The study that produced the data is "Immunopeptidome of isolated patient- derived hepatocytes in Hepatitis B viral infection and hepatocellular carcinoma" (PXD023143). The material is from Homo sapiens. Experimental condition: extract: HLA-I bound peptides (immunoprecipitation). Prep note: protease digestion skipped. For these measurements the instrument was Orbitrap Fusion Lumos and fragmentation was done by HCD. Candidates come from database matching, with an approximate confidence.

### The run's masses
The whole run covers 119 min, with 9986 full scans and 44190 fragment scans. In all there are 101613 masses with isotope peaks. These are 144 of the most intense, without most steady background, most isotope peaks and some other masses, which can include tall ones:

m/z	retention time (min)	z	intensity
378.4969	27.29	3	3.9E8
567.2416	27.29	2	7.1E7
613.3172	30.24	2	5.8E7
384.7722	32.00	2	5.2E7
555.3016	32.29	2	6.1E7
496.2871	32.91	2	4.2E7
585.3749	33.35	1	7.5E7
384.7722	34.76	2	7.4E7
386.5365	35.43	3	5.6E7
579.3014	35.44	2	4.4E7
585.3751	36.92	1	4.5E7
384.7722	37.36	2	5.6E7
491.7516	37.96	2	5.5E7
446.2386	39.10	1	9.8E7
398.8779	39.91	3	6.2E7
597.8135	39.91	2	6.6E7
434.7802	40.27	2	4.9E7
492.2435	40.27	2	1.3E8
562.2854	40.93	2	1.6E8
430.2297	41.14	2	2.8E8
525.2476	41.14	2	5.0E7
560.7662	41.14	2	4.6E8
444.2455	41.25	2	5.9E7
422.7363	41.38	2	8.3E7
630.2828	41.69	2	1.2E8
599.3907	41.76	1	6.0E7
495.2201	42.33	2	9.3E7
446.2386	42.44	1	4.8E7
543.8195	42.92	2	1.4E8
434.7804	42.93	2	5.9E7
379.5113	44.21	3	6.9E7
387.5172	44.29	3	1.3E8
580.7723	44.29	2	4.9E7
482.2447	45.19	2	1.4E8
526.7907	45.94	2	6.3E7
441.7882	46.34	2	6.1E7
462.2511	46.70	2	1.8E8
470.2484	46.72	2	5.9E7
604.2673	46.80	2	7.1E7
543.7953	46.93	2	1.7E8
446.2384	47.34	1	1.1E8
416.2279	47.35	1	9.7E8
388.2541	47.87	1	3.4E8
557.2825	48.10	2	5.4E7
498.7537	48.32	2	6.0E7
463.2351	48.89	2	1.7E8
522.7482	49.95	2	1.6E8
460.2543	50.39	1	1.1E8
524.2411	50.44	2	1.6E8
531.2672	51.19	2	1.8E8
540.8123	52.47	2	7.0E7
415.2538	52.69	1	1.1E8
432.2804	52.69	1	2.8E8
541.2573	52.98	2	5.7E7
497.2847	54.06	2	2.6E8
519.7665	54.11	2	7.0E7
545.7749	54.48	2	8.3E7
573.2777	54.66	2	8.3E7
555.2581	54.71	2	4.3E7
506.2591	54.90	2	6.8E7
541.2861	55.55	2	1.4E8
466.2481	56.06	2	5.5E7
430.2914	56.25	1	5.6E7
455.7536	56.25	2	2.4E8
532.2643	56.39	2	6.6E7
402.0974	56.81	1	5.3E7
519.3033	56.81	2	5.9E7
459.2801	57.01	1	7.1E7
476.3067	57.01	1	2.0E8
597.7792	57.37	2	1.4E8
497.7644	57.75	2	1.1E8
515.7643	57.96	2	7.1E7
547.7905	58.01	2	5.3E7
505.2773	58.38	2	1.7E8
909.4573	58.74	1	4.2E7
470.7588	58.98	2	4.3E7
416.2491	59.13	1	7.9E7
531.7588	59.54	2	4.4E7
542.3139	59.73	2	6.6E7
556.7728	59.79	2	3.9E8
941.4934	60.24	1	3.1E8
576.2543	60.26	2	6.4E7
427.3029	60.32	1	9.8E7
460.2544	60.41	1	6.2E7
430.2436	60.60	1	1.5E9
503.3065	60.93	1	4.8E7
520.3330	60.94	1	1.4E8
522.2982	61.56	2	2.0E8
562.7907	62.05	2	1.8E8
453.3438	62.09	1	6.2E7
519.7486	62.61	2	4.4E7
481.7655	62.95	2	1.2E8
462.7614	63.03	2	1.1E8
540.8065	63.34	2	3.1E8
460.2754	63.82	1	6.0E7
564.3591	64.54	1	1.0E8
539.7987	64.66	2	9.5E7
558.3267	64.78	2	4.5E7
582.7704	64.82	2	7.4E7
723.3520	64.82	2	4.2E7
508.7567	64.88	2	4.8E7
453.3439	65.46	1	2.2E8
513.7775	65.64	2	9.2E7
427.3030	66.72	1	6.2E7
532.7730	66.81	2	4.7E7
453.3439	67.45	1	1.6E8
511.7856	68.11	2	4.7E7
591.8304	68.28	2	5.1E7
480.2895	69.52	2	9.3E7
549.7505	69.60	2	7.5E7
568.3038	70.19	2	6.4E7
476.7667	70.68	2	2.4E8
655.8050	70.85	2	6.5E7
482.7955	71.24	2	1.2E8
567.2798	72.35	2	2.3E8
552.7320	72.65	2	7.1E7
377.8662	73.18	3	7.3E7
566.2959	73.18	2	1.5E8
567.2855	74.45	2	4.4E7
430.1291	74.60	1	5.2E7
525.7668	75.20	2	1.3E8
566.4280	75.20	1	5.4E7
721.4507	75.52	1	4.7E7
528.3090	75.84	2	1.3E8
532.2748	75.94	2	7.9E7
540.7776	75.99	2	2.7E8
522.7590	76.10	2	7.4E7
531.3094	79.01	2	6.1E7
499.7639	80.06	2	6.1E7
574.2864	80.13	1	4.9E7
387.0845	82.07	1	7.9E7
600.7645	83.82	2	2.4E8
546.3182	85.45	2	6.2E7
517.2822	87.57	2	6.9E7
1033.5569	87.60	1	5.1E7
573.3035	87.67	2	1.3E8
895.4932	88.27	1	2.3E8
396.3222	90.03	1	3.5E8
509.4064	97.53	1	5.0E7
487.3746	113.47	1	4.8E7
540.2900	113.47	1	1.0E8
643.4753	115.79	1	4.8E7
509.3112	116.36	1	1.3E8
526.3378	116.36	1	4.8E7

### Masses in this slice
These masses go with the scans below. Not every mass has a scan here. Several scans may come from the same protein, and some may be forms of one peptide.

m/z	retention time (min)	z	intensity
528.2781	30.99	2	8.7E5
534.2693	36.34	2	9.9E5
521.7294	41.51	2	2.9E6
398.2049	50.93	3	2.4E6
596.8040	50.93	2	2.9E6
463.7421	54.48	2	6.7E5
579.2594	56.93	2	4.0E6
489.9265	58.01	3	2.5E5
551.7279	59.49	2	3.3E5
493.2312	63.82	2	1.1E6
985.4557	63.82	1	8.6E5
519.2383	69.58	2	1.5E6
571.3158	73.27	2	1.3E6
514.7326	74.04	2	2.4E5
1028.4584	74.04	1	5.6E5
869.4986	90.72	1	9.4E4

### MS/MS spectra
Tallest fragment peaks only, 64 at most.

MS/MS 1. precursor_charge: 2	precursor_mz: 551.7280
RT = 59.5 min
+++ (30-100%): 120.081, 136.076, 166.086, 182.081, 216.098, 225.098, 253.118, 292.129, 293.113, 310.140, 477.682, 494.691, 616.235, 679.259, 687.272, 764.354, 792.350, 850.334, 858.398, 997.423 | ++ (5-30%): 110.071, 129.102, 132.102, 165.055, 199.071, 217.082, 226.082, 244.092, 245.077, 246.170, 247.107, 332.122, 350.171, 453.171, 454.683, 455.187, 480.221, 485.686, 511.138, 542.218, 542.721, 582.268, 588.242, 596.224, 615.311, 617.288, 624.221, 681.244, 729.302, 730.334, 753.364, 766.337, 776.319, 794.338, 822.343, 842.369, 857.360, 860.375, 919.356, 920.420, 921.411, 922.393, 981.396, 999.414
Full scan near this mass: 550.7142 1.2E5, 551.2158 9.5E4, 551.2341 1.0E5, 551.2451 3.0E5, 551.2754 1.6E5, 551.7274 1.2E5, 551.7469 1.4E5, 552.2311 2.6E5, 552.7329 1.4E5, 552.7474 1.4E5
Interpreted peaks: y1 +F at 166.086, y2 +S at 253.118, b2 +DE at 245.077, b4 +AH at 453.171, b5 +Y at 616.235, b6 +A at 687.272, b7 +Y at 850.334, b8-H2O at 919.356, a2 at 217.082, a5 at 588.242, a7 at 822.343, prec-H2O²⁺ at 542.721, imm H at 110.071, imm F at 120.081, imm Y at 136.076
Plausible peptides:
1. DEAHYAYSF, confident, 99%

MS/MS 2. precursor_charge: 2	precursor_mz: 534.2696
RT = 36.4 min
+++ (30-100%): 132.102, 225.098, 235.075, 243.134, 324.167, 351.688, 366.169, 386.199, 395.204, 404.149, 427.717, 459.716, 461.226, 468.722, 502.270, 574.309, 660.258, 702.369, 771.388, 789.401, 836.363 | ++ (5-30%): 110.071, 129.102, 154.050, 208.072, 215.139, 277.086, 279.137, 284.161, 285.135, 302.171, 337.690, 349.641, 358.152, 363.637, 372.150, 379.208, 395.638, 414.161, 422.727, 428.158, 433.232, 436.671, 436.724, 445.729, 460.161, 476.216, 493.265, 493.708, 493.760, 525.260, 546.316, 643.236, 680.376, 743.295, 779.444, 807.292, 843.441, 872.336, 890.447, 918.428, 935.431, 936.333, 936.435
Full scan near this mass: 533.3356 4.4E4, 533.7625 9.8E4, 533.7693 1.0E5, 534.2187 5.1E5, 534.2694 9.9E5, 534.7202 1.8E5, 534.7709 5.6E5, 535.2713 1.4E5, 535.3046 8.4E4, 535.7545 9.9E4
Interpreted peaks: y1 +L at 132.102, y2 +M(+15.99) at 279.137, y3 +S at 366.169, y7 at 843.441, b2 +SH at 225.098, b3 +V at 324.167, b4 +H at 461.226, b5 +I at 574.309, b6 +Q at 702.369, b6²⁺ at 351.688, b7 +S at 789.401, b7²⁺ at 395.204, b8 +M(+15.99) at 936.435, b8²⁺ at 468.722, y2-CH4SO at 215.139, y3-CH4SO at 302.171, y4-H2O at 476.216, y6-CH4SO at 680.376, y7-CH4SO at 779.444, b7-H2O at 771.388, b7-H2O²⁺ at 386.199, b8-H2O at 918.428, b8-H2O²⁺ at 459.716, a4 at 433.232, a5 at 546.316, prec-CH4SO²⁺ at 502.270, prec-H2O²⁺ at 525.260, SM(+15.99) internal at 235.075, HIQ internal at 379.208, imm H at 110.071
Plausible peptides:
1. SHVHIQSM(+15.99)L, confident, 99%

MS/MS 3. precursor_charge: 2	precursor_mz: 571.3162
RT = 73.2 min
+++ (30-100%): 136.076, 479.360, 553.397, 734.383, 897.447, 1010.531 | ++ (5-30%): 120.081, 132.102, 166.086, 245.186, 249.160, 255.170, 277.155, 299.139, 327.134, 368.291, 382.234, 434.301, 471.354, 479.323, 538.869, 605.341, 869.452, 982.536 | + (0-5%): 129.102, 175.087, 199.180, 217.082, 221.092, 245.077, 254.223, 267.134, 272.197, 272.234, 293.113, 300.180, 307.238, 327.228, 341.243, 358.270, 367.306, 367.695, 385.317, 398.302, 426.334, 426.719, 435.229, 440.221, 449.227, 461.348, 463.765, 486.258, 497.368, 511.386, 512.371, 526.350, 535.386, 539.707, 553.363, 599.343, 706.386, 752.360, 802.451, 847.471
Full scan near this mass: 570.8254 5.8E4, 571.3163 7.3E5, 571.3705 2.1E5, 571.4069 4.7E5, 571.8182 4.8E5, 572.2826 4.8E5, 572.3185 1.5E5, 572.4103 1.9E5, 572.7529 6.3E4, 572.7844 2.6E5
Interpreted peaks: y1 +I at 132.102, y2 +L at 245.186, b5 at 605.341, b6 +E at 734.383, b6²⁺ at 367.695, b7 +Y at 897.447, b7²⁺ at 449.227, b8 +L at 1010.531, b7-H2O²⁺ at 440.221, a6 at 706.386, a7 at 869.452, a8 at 982.536, YL-CO internal at 249.160, YL internal at 277.155, EY internal at 293.113, imm F at 120.081, imm Y at 136.076
Plausible peptides:
1. FRTTVEYLI, confident, 98%

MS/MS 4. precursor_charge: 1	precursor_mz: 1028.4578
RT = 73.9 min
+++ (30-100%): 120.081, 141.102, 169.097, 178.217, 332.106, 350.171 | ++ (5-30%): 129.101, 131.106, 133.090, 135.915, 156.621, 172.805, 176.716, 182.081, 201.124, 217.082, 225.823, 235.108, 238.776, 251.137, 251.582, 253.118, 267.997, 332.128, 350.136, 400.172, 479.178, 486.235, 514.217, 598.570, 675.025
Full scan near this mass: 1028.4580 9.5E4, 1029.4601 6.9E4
Interpreted peaks: y1 +Y at 182.081, y2 +A at 253.118, y3 +P at 350.171, b2 +SE at 217.082, b3 +D at 332.106, b4 +F at 479.178, y2-H2O at 235.108, DFS internal at 350.136, imm F at 120.081
Plausible peptides:
1. SEDFSLPAY, confident, 99%

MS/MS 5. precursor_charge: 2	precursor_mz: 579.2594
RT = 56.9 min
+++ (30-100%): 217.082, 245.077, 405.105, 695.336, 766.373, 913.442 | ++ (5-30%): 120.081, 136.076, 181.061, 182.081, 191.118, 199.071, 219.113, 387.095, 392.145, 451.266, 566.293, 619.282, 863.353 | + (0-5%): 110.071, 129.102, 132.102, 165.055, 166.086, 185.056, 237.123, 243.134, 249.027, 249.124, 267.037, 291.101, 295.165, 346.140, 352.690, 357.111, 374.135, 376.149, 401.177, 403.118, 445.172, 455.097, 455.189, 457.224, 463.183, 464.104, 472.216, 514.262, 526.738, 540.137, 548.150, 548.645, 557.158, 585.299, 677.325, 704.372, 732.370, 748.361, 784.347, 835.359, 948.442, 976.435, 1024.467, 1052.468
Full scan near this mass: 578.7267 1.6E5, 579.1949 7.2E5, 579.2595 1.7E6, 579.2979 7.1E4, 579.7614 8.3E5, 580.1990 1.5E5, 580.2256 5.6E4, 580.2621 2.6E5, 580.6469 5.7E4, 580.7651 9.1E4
Interpreted peaks: y1 +Y at 182.081, y2 +I at 295.165, y3 +R at 451.266, y4 +D at 566.293, y5 +E at 695.336, y6 +A at 766.373, y7 +F at 913.442, y7²⁺ at 457.224, b2 +DE at 245.077, b3 +F at 392.145, b4 +A at 463.183, b7 +EDR at 863.353, b8 +I at 976.435, y5-H2O at 677.325, y6-H2O at 748.361, y8-H2O at 1024.467, b3-H2O at 374.135, b4-H2O at 445.172, a2 at 217.082, a7 at 835.359, a8 at 948.442, FA-CO internal at 191.118, FA internal at 219.113, EDR internal at 401.177, AEDR internal at 472.216, EDRI internal at 514.262, imm F at 120.081, imm Y at 136.076
Plausible peptides:
1. DEFAEDRIY, confident, 99%

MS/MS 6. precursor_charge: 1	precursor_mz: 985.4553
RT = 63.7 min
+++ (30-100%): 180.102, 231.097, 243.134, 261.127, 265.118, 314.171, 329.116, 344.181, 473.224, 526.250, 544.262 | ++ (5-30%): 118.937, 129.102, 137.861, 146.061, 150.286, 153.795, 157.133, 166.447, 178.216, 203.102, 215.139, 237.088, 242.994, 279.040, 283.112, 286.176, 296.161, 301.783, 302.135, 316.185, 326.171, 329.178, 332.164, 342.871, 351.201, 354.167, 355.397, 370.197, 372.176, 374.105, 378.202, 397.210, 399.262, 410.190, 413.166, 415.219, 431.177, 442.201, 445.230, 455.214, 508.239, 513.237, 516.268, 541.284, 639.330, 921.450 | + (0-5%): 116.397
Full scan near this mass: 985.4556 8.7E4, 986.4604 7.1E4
Interpreted peaks: y2 +M(+15.99)Y at 329.116, y3 +I at 442.201, y4 +A at 513.237, b2 +TE at 231.097, b3 +L at 344.181, b4 +E at 473.224, b5 +A at 544.262, y2-CH4SO at 265.118, y3-CH4SO at 378.202, b4-H2O at 455.214, b5-H2O at 526.250, b6-H2O at 639.330, a2 at 203.102, a3 at 316.185, a4 at 445.230, a5 at 516.268, prec-CH4SO at 921.450, EL-CO internal at 215.139, EL internal at 243.134, IM(+15.99) internal at 261.127, LEA-H2O internal at 296.161, LEA internal at 314.171, AIM(+15.99) internal at 332.164, ELE-H2O internal at 354.167, ELE internal at 372.176
Plausible peptides:
1. TELEAIM(+15.99)Y, confident, 99%

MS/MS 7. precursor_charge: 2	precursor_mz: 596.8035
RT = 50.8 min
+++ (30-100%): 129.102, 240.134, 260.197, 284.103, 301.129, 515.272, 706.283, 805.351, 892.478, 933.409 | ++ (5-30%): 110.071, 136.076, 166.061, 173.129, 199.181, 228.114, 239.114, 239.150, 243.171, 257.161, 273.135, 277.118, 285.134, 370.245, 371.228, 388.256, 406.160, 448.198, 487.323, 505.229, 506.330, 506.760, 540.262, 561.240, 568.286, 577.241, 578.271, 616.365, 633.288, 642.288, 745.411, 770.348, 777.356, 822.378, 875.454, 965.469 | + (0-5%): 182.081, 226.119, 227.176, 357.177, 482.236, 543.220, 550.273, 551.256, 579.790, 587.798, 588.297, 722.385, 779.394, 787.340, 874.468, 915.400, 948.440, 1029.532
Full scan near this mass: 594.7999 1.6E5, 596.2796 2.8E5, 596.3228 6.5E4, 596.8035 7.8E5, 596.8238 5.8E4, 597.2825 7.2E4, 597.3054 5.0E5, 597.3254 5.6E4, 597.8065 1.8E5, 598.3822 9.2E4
Interpreted peaks: y2 +KL at 260.197, y3 +Q at 388.256, y4 +V at 487.323, y5 +E at 616.365, y6 +E at 745.411, y7 +F at 892.478, y8 +H at 1029.532, y8²⁺ at 515.272, b2 +YH at 301.129, b3 +F at 448.198, b4 +E at 577.241, b5 +E at 706.283, b6 +V at 805.351, b7 +Q at 933.409, y2-NH3 at 243.171, y3-H2O at 370.245, y3-NH3 at 371.228, y7-H2O at 874.468, y7-NH3 at 875.454, y8-NH3²⁺ at 506.760, b6-H2O at 787.340, b7-H2O at 915.400, a2 at 273.135, a6 at 777.356, prec-H2O²⁺ at 587.798, QK internal at 257.161, FE internal at 277.118, HF internal at 285.134, EVQ internal at 357.177, FEE internal at 406.160, FEEV internal at 505.229, HFEE internal at 543.220, imm H at 110.071, imm Y at 136.076, prec-H2O²⁺ 13C at 588.297
Plausible peptides:
1. YHFEEVQKL, confident, 99%

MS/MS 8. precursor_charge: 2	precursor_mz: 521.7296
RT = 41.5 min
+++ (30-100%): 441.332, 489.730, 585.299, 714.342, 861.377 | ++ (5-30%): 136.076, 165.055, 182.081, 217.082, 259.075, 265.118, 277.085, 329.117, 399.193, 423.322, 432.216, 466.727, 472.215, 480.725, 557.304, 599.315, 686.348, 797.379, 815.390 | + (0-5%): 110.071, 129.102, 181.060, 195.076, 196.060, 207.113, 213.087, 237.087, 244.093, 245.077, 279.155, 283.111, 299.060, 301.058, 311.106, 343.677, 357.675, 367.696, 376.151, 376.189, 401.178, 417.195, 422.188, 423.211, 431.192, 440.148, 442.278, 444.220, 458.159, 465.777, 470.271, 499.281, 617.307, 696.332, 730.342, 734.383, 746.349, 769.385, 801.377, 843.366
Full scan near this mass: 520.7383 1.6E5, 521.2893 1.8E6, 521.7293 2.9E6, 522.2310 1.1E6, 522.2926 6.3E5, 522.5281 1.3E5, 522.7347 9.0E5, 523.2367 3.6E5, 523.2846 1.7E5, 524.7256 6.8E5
Interpreted peaks: y1 +Y at 182.081, y2 +M(+15.99) at 329.117, y3 +E at 458.159, b2 +DE at 245.077, b3 +R at 401.178, b4 +A at 472.215, b5 +I at 585.299, b6 +E at 714.342, b6²⁺ at 357.675, b7 +M(+15.99) at 861.377, b7²⁺ at 431.192, y2-CH4SO at 265.118, y2-H2O at 311.106, y3-H2O at 440.148, y6-CH4SO at 734.383, b6-H2O at 696.332, b7-CH4SO at 797.379, b7-H2O at 843.366, b7-H2O²⁺ at 422.188, a2 at 217.082, a4 at 444.220, a5 at 557.304, a6 at 686.348, prec-CH4SO²⁺ at 489.730, ERAI internal at 470.271, imm Y at 136.076
Plausible peptides:
1. DERAIEM(+15.99)Y, confident, 99%

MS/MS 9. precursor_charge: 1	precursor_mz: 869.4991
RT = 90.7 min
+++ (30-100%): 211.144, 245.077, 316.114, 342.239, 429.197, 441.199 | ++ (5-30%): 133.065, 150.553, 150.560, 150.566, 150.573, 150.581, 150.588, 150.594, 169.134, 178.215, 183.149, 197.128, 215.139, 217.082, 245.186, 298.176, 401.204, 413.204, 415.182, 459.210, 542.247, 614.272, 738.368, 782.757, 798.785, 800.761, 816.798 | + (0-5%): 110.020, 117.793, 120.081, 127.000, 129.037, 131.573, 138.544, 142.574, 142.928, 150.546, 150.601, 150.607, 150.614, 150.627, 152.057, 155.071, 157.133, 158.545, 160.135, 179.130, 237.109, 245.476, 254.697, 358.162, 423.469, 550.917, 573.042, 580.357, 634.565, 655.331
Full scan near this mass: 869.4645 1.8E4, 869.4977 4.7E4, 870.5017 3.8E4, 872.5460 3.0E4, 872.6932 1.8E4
Interpreted peaks: y2 +IL at 245.186, y3 +P at 342.239, b2 +DE at 245.077, b3 +A at 316.114, b4 +L at 429.197, a2 at 217.082, a4 at 401.204
Plausible peptides:
1. DEALVPIL, probable, 85%
2. another sequence or form, unlikely, 15%

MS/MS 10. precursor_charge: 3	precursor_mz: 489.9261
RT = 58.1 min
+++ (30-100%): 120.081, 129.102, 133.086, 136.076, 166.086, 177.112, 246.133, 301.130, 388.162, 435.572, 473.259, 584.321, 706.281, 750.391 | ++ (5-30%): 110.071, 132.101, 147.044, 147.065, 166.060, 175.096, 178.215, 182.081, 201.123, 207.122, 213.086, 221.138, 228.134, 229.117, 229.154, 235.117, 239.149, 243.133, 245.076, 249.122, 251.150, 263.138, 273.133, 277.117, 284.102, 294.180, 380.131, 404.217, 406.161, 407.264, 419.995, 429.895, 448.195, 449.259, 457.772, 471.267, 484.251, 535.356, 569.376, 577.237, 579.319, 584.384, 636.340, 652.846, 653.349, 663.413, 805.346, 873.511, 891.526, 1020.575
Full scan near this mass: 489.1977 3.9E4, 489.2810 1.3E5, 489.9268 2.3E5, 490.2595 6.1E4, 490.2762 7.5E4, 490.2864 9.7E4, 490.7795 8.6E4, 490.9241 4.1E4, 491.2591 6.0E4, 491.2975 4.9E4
Relative to scan 7, this peptide measures about 275.16 Da heavier. Recurring here: that scan's b2, b3, b4, b5 and b6. Moved by the same mass, divided by the ion's charge: scan 7's y2 to 535.356 (y4 here), y3 to 663.413 (y5 here), y5 to 891.526 (y7 here), y6 to 1020.575 (y8 here), y8²⁺ to 652.846 (y10²⁺ here).
Interpreted peaks: y1 +F at 166.086, y2 +K at 294.180, y3 +L at 407.264, y4 +K at 535.356, y5 +Q at 663.413, y7 +EV at 891.526, y8 +E at 1020.575, y9²⁺ +F at 584.321, y10²⁺ +H at 652.846, y10³⁺ at 435.572, b2 +YH at 301.130, b3 +F at 448.195, b4 +E at 577.237, b5 +E at 706.281, b6 +V at 805.346, y7-H2O at 873.511, a2 at 273.133, prec-NH3³⁺ at 484.251, FEE internal at 406.161, imm H at 110.071, imm F at 120.081, imm Y at 136.076, y10²⁺ 13C at 653.349
Plausible peptides:
1. YHFEEVQKLKF, confident, 99%

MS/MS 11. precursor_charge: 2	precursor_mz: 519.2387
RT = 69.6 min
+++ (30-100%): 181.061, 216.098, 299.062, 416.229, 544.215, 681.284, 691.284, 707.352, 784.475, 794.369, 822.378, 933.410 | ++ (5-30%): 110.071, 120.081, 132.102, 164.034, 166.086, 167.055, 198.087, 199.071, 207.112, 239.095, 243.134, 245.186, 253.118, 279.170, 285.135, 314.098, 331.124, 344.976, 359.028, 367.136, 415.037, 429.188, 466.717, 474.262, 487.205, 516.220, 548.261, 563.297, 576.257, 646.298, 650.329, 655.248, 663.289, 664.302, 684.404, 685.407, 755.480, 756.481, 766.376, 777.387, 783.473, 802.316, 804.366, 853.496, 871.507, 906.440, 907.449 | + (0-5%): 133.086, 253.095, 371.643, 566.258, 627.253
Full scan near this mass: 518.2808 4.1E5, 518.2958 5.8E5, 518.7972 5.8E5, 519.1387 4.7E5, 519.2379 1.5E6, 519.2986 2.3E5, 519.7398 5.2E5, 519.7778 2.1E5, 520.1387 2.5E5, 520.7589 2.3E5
Interpreted peaks: y1 +L at 132.102, y2 +F at 279.170, y3 +H at 416.229, y4 +F at 563.297, y5 +S at 650.329, y6 +G at 707.352, y7 +D at 822.378, b2 +SQ at 216.098, b3 +D at 331.124, y7-H2O at 804.366, y8-NH3 at 933.410, y8-H2O²⁺ at 466.717, b2-H2O at 198.087, b2-NH3 at 199.071, b3-NH3 at 314.098, b7-NH3²⁺ at 371.643, GSFH internal at 429.188, imm H at 110.071, imm F at 120.081
Plausible peptides:
1. SQDGSFHFL, confident, 99%
Probable co-eluting peptide: VHDDVDIIL, 2+, precursor 519.78. Ions: y2 at 245.186, b5 at 566.258, b6 at 681.284, b7 at 794.369, b8 at 907.449

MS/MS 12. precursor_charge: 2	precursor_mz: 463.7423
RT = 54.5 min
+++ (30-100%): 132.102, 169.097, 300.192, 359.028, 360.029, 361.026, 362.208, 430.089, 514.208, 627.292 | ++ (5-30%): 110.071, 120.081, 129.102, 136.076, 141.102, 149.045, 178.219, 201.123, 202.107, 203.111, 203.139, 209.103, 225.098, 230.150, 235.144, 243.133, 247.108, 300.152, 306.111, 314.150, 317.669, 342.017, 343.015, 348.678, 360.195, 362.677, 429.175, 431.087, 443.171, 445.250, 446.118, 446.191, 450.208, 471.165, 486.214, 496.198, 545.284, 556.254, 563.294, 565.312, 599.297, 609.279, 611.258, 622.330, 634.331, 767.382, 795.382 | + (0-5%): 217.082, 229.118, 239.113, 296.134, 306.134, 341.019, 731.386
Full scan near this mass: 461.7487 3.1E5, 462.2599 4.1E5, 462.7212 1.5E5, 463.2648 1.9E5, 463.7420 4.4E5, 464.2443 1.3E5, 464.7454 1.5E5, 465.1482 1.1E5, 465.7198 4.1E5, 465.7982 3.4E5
Interpreted peaks: y1 +L at 132.102, y2 +A at 203.139, y3 +P at 300.192, b2 +AH at 209.103, b3 +S at 296.134, b4 +M(+15.99) at 443.171, b5 +A at 514.208, b6 +L at 627.292, b6²⁺ at 314.150, b7²⁺ +P at 362.677, b8 +A at 795.382, b5-CH4SO at 450.208, b5-H2O at 496.198, b6-CH4SO at 563.294, b6-H2O at 609.279, b8-CH4SO at 731.386, a5 at 486.214, a6 at 599.297, a8 at 767.382, SM(+15.99)A internal at 306.111, imm H at 110.071
Plausible peptides:
1. AHSM(+15.99)ALPAL, confident, 99%

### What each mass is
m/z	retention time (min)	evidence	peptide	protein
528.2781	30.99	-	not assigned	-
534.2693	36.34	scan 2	SHVHIQSM(+15.99)L	ACACB
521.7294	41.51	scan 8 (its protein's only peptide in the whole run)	DERAIEM(+15.99)Y	PDCL3 (rests on one peptide)
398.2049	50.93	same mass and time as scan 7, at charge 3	YHFEEVQKL	CPNE2
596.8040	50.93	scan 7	YHFEEVQKL	CPNE2
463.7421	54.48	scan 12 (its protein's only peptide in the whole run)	AHSM(+15.99)ALPAL	CSF2RB (rests on one peptide)
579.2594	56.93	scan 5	DEFAEDRIY	ACACB
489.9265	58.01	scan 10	YHFEEVQKLKF	CPNE2
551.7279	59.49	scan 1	DEAHYAYSF	SUPT6H
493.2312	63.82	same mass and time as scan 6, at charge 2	TELEAIM(+15.99)Y	HSD17B4
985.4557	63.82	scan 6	TELEAIM(+15.99)Y	HSD17B4
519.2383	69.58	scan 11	SQDGSFHFL	ACACB
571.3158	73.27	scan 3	FRTTVEYLI	ACACB (or a close relative)
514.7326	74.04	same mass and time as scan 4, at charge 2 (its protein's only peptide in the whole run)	SEDFSLPAY	COX4I1 (rests on one peptide)
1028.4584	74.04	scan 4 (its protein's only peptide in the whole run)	SEDFSLPAY	COX4I1 (rests on one peptide)
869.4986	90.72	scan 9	DEALVPIL	ACACB (or a close relative)

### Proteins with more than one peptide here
- Scans 2, 3, 5, 9 and 11: 5 peptides of Acetyl-CoA carboxylase 2 (ACACB, O00763). These scans cover residues 571-579, 730-738, 1435-1442, 1481-1489 and 2351-2359 of its 2458 residues. 2 of the peptides could also come from a close relative.
- Scans 7 and 10: 2 peptides of Copine-2 (CPNE2, Q96FN4). These scans cover residues 83-93 of its 548 residues.